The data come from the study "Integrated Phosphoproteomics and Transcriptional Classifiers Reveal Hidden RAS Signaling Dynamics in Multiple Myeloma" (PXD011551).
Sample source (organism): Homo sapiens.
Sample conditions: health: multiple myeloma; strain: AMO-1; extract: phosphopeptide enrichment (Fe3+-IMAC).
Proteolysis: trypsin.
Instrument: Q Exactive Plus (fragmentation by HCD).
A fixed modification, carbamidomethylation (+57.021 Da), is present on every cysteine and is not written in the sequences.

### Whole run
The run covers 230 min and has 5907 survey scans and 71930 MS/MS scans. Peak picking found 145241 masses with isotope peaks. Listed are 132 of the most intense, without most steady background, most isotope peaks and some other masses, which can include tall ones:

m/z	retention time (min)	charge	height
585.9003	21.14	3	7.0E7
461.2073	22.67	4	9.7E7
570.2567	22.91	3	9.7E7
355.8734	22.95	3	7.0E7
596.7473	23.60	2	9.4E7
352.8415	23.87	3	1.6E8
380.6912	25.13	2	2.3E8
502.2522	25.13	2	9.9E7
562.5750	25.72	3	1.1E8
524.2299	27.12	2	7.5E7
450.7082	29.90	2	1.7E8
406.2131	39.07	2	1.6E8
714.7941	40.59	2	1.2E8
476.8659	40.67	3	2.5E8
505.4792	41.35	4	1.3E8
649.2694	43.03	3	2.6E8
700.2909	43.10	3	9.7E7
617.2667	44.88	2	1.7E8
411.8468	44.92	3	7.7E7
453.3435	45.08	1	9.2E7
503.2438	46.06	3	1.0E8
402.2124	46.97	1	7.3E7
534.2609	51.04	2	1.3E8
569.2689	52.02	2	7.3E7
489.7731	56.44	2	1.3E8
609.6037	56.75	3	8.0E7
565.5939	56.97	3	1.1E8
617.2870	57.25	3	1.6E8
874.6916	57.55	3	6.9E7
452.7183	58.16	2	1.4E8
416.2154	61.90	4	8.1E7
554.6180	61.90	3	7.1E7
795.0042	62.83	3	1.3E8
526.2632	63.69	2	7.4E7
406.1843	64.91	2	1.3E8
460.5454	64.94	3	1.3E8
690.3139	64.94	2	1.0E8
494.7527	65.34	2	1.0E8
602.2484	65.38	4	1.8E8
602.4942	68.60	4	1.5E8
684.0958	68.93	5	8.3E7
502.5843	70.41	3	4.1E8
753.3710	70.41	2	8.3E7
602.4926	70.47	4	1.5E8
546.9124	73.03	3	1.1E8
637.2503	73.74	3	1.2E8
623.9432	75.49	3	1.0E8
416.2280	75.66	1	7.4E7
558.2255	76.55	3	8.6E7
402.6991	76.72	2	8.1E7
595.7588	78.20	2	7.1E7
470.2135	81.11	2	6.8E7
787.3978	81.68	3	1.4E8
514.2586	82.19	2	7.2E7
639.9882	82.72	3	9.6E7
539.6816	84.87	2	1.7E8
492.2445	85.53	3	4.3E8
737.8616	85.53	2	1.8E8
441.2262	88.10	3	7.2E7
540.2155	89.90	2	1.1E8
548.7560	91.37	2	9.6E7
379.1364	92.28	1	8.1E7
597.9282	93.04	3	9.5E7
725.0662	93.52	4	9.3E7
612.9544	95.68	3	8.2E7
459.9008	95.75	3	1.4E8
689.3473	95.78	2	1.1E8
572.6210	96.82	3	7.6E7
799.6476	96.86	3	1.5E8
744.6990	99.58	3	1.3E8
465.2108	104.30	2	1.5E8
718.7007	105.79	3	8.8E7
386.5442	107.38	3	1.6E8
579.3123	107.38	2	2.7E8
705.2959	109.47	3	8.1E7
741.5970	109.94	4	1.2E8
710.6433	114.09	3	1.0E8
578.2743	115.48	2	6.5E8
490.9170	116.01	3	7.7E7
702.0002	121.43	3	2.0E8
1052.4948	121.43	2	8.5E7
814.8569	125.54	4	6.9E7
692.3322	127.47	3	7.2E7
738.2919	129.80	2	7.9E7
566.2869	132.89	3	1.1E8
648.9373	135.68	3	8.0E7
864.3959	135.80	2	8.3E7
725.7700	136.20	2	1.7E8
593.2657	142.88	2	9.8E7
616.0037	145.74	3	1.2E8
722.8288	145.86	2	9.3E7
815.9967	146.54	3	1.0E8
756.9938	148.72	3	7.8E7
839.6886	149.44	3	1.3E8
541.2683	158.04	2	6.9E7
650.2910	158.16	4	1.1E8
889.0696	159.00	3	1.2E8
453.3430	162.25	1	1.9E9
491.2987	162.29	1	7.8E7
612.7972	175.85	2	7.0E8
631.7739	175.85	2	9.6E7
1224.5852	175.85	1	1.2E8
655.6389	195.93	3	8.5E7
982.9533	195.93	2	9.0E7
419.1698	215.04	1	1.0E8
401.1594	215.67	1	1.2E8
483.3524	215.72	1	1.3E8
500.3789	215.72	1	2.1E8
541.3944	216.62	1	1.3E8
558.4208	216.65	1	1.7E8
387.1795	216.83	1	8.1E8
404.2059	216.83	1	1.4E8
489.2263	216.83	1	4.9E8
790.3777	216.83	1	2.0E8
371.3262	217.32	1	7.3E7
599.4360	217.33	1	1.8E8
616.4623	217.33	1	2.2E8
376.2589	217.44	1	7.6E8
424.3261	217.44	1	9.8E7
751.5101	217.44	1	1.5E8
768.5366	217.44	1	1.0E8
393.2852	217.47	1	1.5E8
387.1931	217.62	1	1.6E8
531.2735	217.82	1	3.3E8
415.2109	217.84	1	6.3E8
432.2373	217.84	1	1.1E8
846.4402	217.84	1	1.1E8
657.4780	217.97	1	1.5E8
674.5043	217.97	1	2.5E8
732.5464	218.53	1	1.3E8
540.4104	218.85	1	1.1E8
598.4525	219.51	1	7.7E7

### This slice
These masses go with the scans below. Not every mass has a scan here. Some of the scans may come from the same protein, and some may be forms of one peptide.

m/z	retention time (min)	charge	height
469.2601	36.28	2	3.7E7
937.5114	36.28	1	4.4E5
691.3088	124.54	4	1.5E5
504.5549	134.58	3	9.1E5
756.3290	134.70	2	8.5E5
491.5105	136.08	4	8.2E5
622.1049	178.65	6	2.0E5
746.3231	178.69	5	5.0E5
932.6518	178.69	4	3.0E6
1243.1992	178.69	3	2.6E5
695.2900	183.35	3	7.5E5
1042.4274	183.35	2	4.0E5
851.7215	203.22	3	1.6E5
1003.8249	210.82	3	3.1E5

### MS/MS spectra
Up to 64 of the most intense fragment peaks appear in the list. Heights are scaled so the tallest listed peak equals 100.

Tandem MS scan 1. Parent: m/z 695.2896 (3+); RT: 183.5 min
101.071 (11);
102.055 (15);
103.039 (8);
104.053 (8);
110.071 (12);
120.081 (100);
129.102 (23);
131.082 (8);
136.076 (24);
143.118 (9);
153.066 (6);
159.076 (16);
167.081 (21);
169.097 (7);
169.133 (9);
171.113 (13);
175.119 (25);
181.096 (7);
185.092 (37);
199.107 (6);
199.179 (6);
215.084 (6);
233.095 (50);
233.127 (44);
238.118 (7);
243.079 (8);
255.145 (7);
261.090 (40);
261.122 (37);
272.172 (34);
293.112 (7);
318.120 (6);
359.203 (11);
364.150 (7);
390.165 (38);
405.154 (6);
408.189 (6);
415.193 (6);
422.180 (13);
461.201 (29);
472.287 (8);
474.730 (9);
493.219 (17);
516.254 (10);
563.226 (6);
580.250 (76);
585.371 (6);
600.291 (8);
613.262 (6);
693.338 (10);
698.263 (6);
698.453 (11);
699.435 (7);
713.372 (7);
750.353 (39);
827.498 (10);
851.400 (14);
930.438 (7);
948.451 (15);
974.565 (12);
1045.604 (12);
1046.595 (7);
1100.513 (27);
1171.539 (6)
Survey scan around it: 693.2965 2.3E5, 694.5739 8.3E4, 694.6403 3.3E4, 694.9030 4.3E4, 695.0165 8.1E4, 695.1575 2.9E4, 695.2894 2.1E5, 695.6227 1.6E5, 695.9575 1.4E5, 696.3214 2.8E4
Proposed peptide: EMFPYEAST(+79.97)PTGISASCR
Chance of being right: 0.65
Other possibilities: EMFPYEAS(+79.97)TPTGISASCR [0.25]; EMFPY(+79.97)EASTPTGISASCR [0.10]
Same sequence; the site is what is uncertain.
Interpreted peaks (first sequence): 102.055 a1 | 104.053 Imm-M | 120.081 Imm-F | 131.082 int. AS-CO | 136.076 Imm-Y | 143.118 int. GI-CO | 159.076 int. AS | 171.113 int. GI | 175.119 y1 | 181.096 int. PT-H2O | 199.107 int. PT | 233.095 a2 | 233.127 int. PY-CO | 243.079 b2-H2O | 261.090 b2 | 261.122 int. PY | 293.112 int. YE | 318.120 y2-NH3 | 364.150 int. YEA | 390.165 int. PYE | 405.154 y3-NH3 | 408.189 int. FPY | 422.180 y3 | 461.201 int. PYEA | 474.730 y9^2 | 493.219 y4 | 516.254 y10-H3PO4^2 | 563.226 y5-NH3 | 580.250 y5 | 693.338 y6 | 750.353 y7 | 851.400 y8 | 930.438 y9-H2O | 948.451 y9

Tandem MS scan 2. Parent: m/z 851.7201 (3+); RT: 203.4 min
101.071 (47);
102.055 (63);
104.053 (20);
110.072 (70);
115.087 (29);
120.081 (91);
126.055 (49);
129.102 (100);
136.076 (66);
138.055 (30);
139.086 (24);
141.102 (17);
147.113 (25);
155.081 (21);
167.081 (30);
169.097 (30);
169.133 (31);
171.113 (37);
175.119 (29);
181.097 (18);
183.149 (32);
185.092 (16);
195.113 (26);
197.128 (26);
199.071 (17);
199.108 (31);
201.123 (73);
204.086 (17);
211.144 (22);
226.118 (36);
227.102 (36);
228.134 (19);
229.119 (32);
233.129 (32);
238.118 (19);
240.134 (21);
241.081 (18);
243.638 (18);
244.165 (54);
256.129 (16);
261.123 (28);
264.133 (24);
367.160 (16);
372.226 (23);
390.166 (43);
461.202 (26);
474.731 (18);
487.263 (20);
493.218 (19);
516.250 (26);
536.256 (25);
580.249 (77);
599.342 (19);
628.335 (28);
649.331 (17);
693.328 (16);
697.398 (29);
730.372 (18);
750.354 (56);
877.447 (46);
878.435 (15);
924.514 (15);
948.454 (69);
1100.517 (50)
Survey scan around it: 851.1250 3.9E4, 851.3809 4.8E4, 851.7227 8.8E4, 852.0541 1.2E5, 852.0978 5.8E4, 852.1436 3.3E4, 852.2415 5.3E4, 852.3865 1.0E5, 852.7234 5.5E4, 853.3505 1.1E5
Proposed peptide: DILKEMFPYEAST(+79.97)PTGISASCR
Chance of being right: 0.75
Other possibilities: DILKEMFPY(+79.97)EASTPTGISASCR [0.10]; DILKEMFPYEAS(+79.97)TPTGISASCR [0.10]
Same sequence; the site is what is uncertain.
Interpreted peaks (first sequence): 102.055 Imm-E | 104.053 Imm-M | 120.081 Imm-F | 136.076 Imm-Y | 175.119 y1 | 201.123 a2 | 229.119 b2 | 238.118 int. PTG-H2O | 256.129 int. PTG | 390.166 int. PYE | 461.202 int. PYEA | 474.731 y9^2 | 493.218 y4 | 516.250 y10-H3PO4^2 | 536.256 int. KEMF | 580.249 y5 | 599.342 b5 | 693.328 y6 | 730.372 b6 | 750.354 y7 | 877.447 b7 | 948.454 y9

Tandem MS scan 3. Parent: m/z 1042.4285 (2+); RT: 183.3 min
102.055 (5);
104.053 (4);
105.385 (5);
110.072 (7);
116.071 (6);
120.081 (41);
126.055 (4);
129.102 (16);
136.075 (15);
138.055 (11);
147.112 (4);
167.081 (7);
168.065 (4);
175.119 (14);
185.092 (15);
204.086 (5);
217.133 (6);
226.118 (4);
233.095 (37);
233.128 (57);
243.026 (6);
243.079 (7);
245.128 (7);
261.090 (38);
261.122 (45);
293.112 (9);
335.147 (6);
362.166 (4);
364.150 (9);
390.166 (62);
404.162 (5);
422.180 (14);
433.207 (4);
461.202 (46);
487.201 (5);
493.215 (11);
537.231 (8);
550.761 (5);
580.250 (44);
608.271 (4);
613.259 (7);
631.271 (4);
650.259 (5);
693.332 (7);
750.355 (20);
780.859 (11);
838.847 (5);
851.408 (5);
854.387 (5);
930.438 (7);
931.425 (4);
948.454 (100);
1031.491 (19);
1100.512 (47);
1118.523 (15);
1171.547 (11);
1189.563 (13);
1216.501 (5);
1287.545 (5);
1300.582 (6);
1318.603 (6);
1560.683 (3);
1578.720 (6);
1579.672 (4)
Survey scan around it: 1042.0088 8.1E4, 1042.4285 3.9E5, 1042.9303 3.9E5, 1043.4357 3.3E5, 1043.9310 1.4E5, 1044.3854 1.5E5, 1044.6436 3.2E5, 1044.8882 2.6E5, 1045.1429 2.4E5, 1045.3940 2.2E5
Proposed peptide: EMFPYEAST(+79.97)PTGISASCR
Chance of being right: 0.85
Other possibilities: EMFPYEAS(+79.97)TPTGISASCR [0.10]
Same sequence; the site is what is uncertain.
Interpreted peaks (first sequence): 102.055 a1 | 104.053 Imm-M | 120.081 Imm-F | 136.075 Imm-Y | 175.119 y1 | 217.133 int. FP-CO | 233.095 a2 | 233.128 int. PY-CO | 243.079 b2-H2O | 245.128 int. FP | 261.090 b2 | 261.122 int. PY | 293.112 int. YE | 335.147 y2 | 364.150 int. YEA | 390.166 int. PYE | 422.180 y3 | 461.202 int. PYEA | 487.201 b4-H2O | 493.215 y4 | 537.231 int. FPYE | 580.250 y5 | 650.259 b5-H2O | 693.332 y6 | 750.355 y7 | 838.847 y15^2 | 851.408 y8 | 930.438 y9-H2O | 931.425 y9-NH3 | 948.454 y9 | 1031.491 y10-H3PO4 | 1118.523 y11-H3PO4 | 1189.563 y12-H3PO4 | 1216.501 y11 | 1287.545 y12 | 1318.603 y13-H3PO4 | 1578.720 y15-H3PO4

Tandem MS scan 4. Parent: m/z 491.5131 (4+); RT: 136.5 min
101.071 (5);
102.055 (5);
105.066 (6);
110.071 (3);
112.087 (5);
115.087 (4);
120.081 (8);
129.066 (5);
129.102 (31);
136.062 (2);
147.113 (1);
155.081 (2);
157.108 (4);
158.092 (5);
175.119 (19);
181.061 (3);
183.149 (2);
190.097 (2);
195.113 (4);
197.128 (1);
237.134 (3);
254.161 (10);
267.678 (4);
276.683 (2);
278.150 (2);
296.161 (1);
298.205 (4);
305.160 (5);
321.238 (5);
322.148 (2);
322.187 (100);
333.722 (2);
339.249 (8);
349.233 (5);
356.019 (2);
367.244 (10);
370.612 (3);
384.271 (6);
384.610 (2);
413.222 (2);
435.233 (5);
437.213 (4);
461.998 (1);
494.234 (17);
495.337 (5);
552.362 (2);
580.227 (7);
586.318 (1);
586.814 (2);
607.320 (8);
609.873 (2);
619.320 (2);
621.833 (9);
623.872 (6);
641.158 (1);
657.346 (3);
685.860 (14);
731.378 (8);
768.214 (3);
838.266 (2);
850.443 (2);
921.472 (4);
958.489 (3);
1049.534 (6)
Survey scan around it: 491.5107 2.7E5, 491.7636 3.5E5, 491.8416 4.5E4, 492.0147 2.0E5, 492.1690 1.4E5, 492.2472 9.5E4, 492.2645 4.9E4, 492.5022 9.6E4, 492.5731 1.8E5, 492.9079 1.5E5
Proposed peptide: RPIKGAAGRPLELS(+79.97)DFR
Chance of being right: 0.99
Other possibilities: -
Interpreted peaks: 101.071 int. GA-CO | 102.055 Imm-E | 112.087 Imm-R-NH3 | 120.081 Imm-F | 129.066 int. GA | 157.108 y1-H2O | 158.092 y1-NH3 | 175.119 y1 | 237.134 b2-NH3 | 254.161 b2 | 267.678 b5-H2O^2 | 276.683 b5^2 | 305.160 y2-NH3 | 322.187 y2 | 339.249 a3 | 349.233 b3-H2O | 367.244 b3 | 437.213 y3 | 495.337 b4 | 552.362 b5 | 586.318 y10-H3PO4^2 | 586.814 y10-H3PO4^2 isotope | 619.320 y5-H3PO4 | 621.833 y11-H3PO4^2 | 623.872 b12^2 | 657.346 y12-H3PO4^2 | 685.860 y13-H3PO4^2 | 958.489 y8-H3PO4

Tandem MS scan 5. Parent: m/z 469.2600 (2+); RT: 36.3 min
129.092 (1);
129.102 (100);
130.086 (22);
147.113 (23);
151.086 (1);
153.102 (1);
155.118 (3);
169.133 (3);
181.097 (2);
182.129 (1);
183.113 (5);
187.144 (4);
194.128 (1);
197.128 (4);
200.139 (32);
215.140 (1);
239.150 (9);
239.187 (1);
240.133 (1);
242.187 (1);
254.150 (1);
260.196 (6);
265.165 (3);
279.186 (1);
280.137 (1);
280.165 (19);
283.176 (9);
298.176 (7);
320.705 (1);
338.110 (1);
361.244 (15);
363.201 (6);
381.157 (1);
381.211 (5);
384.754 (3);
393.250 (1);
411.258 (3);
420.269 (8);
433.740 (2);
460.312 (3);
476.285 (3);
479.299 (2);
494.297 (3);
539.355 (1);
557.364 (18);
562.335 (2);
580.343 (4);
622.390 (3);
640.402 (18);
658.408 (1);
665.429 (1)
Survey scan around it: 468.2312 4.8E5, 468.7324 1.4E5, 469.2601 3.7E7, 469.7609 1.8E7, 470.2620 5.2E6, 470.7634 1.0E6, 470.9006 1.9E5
Proposed peptide: AKT(+79.97)PVTLK
Chance of being right: 0.99
Other possibilities: -
Interpreted peaks: 129.102 y1-H2O | 130.086 y1-NH3 | 147.113 y1 | 169.133 int. PV-CO | 182.129 b2-H2O | 183.113 b2-NH3 | 187.144 int. TL-CO | 197.128 int. PV | 200.139 b2 | 215.140 int. TL | 242.187 y2-H2O | 260.196 y2 | 279.186 y5^2 | 280.137 b5-H2O^2 | 280.165 int. PVT-H2O | 283.176 b3-H3PO4 | 298.176 int. PVT | 320.705 y6-H3PO4^2 | 361.244 y3 | 384.754 y7-H3PO4^2 | 411.258 int. PVTL | 420.269 p-H3PO4^2 | 433.740 y7^2 | 460.312 y4 | 479.299 b5-H3PO4 | 539.355 y5-H2O | 557.364 y5 | 580.343 b6-H3PO4 | 640.402 y6-H3PO4

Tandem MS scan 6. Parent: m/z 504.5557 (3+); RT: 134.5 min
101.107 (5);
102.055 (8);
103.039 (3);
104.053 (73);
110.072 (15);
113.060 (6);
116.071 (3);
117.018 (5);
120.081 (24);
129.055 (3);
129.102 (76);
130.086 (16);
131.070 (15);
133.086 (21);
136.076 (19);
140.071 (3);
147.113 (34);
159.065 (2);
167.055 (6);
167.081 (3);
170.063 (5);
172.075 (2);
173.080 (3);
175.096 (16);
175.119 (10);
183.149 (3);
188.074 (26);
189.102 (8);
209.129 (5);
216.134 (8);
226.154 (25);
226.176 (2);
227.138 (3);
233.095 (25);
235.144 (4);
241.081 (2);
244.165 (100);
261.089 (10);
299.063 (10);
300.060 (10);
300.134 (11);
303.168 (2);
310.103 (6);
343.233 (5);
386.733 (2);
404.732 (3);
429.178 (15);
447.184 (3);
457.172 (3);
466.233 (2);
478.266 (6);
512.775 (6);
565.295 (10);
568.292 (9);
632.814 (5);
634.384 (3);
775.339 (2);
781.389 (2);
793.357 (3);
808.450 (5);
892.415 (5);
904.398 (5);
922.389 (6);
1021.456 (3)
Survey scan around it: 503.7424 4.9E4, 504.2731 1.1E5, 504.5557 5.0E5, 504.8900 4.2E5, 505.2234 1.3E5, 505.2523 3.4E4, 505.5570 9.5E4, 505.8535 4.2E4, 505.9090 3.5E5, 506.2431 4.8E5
Proposed peptide: MEES(+79.97)FSSKYVPK
Chance of being right: 0.99
Other possibilities: -
Interpreted peaks: 101.107 Imm-K | 102.055 Imm-E | 104.053 Imm-M | 120.081 Imm-F | 129.102 y1-H2O | 130.086 y1-NH3 | 136.076 Imm-Y | 147.113 y1 | 216.134 int. SK | 226.154 y2-H2O | 227.138 y2-NH3 | 233.095 a2 | 244.165 y2 | 261.089 b2 | 303.168 int. SSK | 343.233 y3 | 404.732 y7^2 | 478.266 y8^2 | 512.775 y9-H3PO4^2 | 634.384 y5 | 808.450 y7

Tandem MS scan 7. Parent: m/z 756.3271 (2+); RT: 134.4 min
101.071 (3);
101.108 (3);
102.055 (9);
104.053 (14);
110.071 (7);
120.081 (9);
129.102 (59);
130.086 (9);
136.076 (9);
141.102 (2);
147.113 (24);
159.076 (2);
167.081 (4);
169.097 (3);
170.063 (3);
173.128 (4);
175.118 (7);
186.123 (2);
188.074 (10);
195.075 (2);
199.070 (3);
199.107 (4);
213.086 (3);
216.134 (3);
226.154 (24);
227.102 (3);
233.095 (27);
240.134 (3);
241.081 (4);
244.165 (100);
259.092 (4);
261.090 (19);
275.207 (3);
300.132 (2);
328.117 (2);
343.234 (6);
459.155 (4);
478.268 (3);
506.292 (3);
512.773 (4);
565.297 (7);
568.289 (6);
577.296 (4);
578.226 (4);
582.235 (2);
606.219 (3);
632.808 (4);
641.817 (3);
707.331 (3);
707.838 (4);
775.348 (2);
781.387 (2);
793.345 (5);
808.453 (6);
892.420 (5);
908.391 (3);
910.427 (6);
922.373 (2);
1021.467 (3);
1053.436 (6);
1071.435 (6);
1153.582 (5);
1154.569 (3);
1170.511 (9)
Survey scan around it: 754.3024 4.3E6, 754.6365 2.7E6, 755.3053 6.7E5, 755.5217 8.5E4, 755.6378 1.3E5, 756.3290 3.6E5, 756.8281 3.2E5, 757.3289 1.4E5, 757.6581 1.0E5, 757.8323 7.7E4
The same neutral mass as scan 6, in a different charge state and at about the same time. Shared peaks include scan 6's b2, y1, y2, y3, y7 and y8^2.
Proposed peptide: MEES(+79.97)FSSKYVPK
Chance of being right: 0.99
Other possibilities: -
Interpreted peaks: 101.108 Imm-K | 102.055 Imm-E | 104.053 Imm-M | 120.081 Imm-F | 129.102 y1-H2O | 130.086 y1-NH3 | 136.076 Imm-Y | 147.113 y1 | 216.134 int. SK | 226.154 y2-H2O | 233.095 a2 | 241.081 int. EE-H2O | 244.165 y2 | 259.092 int. EE | 261.090 b2 | 343.234 y3 | 459.155 b4-H3PO4 | 478.268 y8^2 | 506.292 y4 | 512.773 y9-H3PO4^2 | 577.296 y10-H3PO4^2 | 606.219 b5-H3PO4 | 641.817 y11-H3PO4^2 | 707.331 p-H3PO4^2 | 707.838 p-H3PO4^2 isotope | 808.453 y7 | 908.391 b8-H3PO4 | 1071.435 b9-H3PO4 | 1153.582 y10-H3PO4 | 1170.511 b10-H3PO4

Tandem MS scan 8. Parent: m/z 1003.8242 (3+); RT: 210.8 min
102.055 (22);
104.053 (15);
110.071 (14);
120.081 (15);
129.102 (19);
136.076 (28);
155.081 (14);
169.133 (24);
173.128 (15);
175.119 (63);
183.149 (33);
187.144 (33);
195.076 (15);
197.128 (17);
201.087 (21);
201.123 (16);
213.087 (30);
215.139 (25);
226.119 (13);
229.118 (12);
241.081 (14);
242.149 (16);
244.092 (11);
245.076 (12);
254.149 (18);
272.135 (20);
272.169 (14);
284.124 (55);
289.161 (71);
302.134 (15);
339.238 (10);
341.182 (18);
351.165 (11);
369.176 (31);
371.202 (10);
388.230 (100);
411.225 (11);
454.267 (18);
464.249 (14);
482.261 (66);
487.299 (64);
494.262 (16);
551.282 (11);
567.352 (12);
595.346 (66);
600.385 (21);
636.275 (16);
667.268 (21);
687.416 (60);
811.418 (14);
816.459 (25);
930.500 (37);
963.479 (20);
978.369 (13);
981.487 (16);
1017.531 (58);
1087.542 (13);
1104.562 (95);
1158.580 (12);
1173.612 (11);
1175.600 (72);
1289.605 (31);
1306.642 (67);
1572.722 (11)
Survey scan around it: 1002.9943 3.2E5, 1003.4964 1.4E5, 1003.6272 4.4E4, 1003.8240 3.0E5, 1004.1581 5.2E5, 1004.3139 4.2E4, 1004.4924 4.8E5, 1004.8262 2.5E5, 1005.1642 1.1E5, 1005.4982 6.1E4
Proposed peptide: IDGPVISEST(+79.97)PIAETIMASSNESLVVNR
Chance of being right: 0.55
Other possibilities: IDGPVISES(+79.97)TPIAETIMASSNESLVVNR [0.35]; IDGPVISESTPIAET(+79.97)IMASSNESLVVNR [0.05]
Same sequence; the site is what is uncertain.
Interpreted peaks (first sequence): 102.055 Imm-E | 104.053 Imm-M | 155.081 int. GP | 169.133 int. PV-CO | 175.119 y1 | 187.144 int. TI-CO | 197.128 int. PV | 201.087 int. AE | 201.123 a2 | 215.139 int. TI | 229.118 b2 | 244.092 int. NE | 254.149 int. GPV | 272.135 y2-NH3 | 284.124 int. AET-H2O | 289.161 y2 | 302.134 int. AET | 369.176 int. DGPV | 371.202 y3-NH3 | 388.230 y3 | 411.225 int. PIAE | 454.267 a5 | 464.249 b5-H2O | 482.261 b5 | 487.299 y4 | 567.352 a6 | 595.346 b6 | 600.385 y5 | 687.416 y6 | 811.418 b8 | 816.459 y7 | 930.500 y8 | 981.487 b10-H3PO4 | 1017.531 y9 | 1087.542 y10-NH3 | 1104.562 y10 | 1158.580 y11-NH3 | 1175.600 y11 | 1289.605 b12 | 1306.642 y12 | 1572.722 b15-H2O

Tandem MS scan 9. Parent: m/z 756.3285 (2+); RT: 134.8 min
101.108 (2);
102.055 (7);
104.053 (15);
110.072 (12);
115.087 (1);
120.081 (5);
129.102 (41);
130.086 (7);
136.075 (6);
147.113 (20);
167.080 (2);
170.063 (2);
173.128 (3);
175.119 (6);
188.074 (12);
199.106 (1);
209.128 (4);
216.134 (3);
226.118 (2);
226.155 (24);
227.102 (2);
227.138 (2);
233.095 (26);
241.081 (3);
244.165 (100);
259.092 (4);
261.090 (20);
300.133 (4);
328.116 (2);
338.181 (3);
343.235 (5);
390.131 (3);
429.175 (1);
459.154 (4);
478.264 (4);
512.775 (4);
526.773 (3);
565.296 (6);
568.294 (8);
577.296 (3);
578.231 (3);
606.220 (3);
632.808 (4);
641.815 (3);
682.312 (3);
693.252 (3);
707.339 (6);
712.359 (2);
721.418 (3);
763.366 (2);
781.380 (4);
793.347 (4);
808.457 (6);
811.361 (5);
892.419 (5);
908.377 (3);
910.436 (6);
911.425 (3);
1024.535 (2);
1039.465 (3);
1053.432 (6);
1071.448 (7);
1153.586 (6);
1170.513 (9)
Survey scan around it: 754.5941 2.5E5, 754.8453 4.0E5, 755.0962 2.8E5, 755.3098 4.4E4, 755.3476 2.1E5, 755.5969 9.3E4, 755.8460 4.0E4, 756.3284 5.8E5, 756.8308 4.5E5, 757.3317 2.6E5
Same precursor as scan 7 and at about the same time. Recurring here: that scan's b2, y1, y2, y3, y7 and y8^2.
Proposed peptide: MEES(+79.97)FSSKYVPK
Chance of being right: 0.99
Other possibilities: -
Interpreted peaks: 101.108 Imm-K | 102.055 Imm-E | 104.053 Imm-M | 120.081 Imm-F | 129.102 y1-H2O | 130.086 y1-NH3 | 136.075 Imm-Y | 147.113 y1 | 216.134 int. SK | 226.155 y2-H2O | 227.138 y2-NH3 | 233.095 a2 | 241.081 int. EE-H2O | 244.165 y2 | 259.092 int. EE | 261.090 b2 | 343.235 y3 | 390.131 b3 | 459.154 b4-H3PO4 | 478.264 y8^2 | 512.775 y9-H3PO4^2 | 577.296 y10-H3PO4^2 | 606.220 b5-H3PO4 | 641.815 y11-H3PO4^2 | 693.252 b6-H3PO4 | 707.339 p-H3PO4^2 | 721.418 y6 | 808.457 y7 | 908.377 b8-H3PO4 | 1024.535 y9-H3PO4 | 1071.448 b9-H3PO4 | 1153.586 y10-H3PO4 | 1170.513 b10-H3PO4

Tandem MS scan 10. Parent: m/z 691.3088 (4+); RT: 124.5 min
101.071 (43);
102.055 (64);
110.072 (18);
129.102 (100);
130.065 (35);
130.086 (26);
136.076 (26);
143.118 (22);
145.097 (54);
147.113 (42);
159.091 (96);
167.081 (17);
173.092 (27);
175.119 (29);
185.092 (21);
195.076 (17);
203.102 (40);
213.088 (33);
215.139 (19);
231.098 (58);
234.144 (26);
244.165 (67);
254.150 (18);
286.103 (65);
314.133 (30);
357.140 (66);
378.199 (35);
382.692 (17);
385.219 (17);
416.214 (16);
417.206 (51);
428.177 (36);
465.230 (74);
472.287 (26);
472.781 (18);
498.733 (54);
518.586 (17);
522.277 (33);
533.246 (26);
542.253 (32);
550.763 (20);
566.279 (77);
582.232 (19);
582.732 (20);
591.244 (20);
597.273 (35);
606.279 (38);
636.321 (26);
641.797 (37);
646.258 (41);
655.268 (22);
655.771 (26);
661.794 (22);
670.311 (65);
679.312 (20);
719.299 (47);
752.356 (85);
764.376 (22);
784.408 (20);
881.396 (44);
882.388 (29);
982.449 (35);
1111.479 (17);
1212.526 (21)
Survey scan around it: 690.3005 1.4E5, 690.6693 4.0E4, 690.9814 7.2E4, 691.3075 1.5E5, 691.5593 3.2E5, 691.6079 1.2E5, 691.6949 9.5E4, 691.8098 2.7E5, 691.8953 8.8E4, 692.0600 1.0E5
Proposed peptide: RVEHNQS(+79.97)YSQAGITETEWTSGSSK
Chance of being right: 0.98
Other possibilities: -
Interpreted peaks: 101.071 Imm-Q | 102.055 Imm-E | 110.072 Imm-H | 129.102 y1-H2O | 130.086 y1-NH3 | 136.076 Imm-Y | 147.113 y1 | 159.091 Imm-W | 203.102 int. TE-CO | 213.088 int. TE-H2O | 215.139 int. IT | 231.098 int. TE | 234.144 y2 | 378.199 y4 | 382.692 b6^2 | 385.219 b3 | 417.206 b7-H3PO4^2 | 465.230 y5 | 498.733 b8-H3PO4^2 | 522.277 b4 | 542.253 b9-H3PO4^2 | 566.279 y6 | 582.232 b9-H2O^2 | 582.732 b9-NH3^2 | 591.244 b9^2 | 606.279 b10-H3PO4^2 | 636.321 b5 | 641.797 b11-H3PO4^2 | 646.258 b10-H2O^2 | 655.268 b10^2 | 655.771 b10^2 isotope | 670.311 b12-H3PO4^2 | 719.299 b12^2 | 752.356 y7 | 764.376 b6 | 881.396 y8 | 982.449 y9 | 1111.479 y10 | 1212.526 y11

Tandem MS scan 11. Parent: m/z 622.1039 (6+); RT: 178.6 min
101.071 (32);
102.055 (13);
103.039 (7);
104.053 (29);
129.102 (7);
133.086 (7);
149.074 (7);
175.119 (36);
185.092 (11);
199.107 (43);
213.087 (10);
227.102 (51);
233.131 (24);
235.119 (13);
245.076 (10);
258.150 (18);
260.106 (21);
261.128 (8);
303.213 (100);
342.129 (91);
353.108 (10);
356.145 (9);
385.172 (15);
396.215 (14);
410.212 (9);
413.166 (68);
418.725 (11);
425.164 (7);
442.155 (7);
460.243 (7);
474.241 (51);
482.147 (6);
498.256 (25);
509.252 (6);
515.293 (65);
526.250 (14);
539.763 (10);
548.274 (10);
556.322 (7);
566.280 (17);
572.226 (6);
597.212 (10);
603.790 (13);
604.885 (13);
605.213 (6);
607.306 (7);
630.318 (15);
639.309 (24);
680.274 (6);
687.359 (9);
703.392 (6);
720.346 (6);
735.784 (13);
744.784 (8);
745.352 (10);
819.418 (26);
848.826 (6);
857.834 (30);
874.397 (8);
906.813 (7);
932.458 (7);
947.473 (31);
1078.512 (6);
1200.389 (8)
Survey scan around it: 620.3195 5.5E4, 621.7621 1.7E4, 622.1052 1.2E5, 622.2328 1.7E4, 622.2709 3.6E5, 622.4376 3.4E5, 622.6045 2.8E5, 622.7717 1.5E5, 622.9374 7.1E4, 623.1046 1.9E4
Proposed peptide: M(+15.99)LPHAPGVQMQAIPEDAIPEES(+79.97)GDEDEDDPDKR
Chance of being right: 0.99
Other possibilities: -
Interpreted peaks: 101.071 Imm-Q | 102.055 Imm-E | 104.053 Imm-M | 175.119 y1 | 185.092 int. DP-CO | 199.107 int. PE-CO | 213.087 int. DP | 227.102 int. PE | 233.131 a2 | 235.119 int. PH | 245.076 int. ED | 258.150 y4^2 | 260.106 int. QM | 261.128 b2 | 303.213 y2 | 342.129 int. PED | 356.145 int. PEE | 410.212 b8^2 | 413.166 int. PEDA | 474.241 b9^2 | 515.293 y4 | 526.250 int. PEDAI | 539.763 b10^2 | 566.280 b5 | 603.790 b11^2 | 604.885 y15^3 | 630.318 y5 | 639.309 b12^2 | 680.274 y12-H3PO4^2 | 720.346 b7 | 744.784 y13-H3PO4^2 | 745.352 y6 | 819.418 b8 | 857.834 y15-H3PO4^2 | 874.397 y7 | 906.813 y15^2 | 947.473 b9 | 1078.512 b10

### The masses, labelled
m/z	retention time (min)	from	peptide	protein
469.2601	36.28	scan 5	AKT(+79.97)PVTLK	TMPO
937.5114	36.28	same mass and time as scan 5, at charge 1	AKT(+79.97)PVTLK	TMPO
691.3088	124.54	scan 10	RVEHNQS(+79.97)YSQAGITETEWTSGSSK	TMPO
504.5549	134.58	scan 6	MEES(+79.97)FSSKYVPK	TMPO
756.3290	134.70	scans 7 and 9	MEES(+79.97)FSSKYVPK	TMPO
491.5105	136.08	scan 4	RPIKGAAGRPLELS(+79.97)DFR	TMPO
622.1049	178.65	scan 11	M(+15.99)LPHAPGVQMQAIPEDAIPEES(+79.97)GDEDEDDPDKR	HDAC1
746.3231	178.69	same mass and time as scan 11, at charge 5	M(+15.99)LPHAPGVQMQAIPEDAIPEES(+79.97)GDEDEDDPDKR	HDAC1
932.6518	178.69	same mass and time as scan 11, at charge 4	M(+15.99)LPHAPGVQMQAIPEDAIPEES(+79.97)GDEDEDDPDKR	HDAC1
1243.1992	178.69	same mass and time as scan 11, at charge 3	M(+15.99)LPHAPGVQMQAIPEDAIPEES(+79.97)GDEDEDDPDKR	HDAC1
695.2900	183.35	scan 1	EMFPYEAST(+79.97)PTGISASCR (site uncertain)	TMPO
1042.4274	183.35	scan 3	EMFPYEAST(+79.97)PTGISASCR (site uncertain)	TMPO
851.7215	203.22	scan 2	DILKEMFPYEAST(+79.97)PTGISASCR (site uncertain)	TMPO
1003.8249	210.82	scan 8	IDGPVISEST(+79.97)PIAETIMASSNESLVVNR (site uncertain)	TMPO

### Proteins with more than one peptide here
- Scans 1, 2, 3, 4, 5, 6, 7, 8, 9 and 10: 7 peptides of Lamina-associated polypeptide 2, isoforms beta/gamma (TMPO, P42167). These scans cover residues 206-213, 216-239, 270-297 and 343-393 of its 454 residues.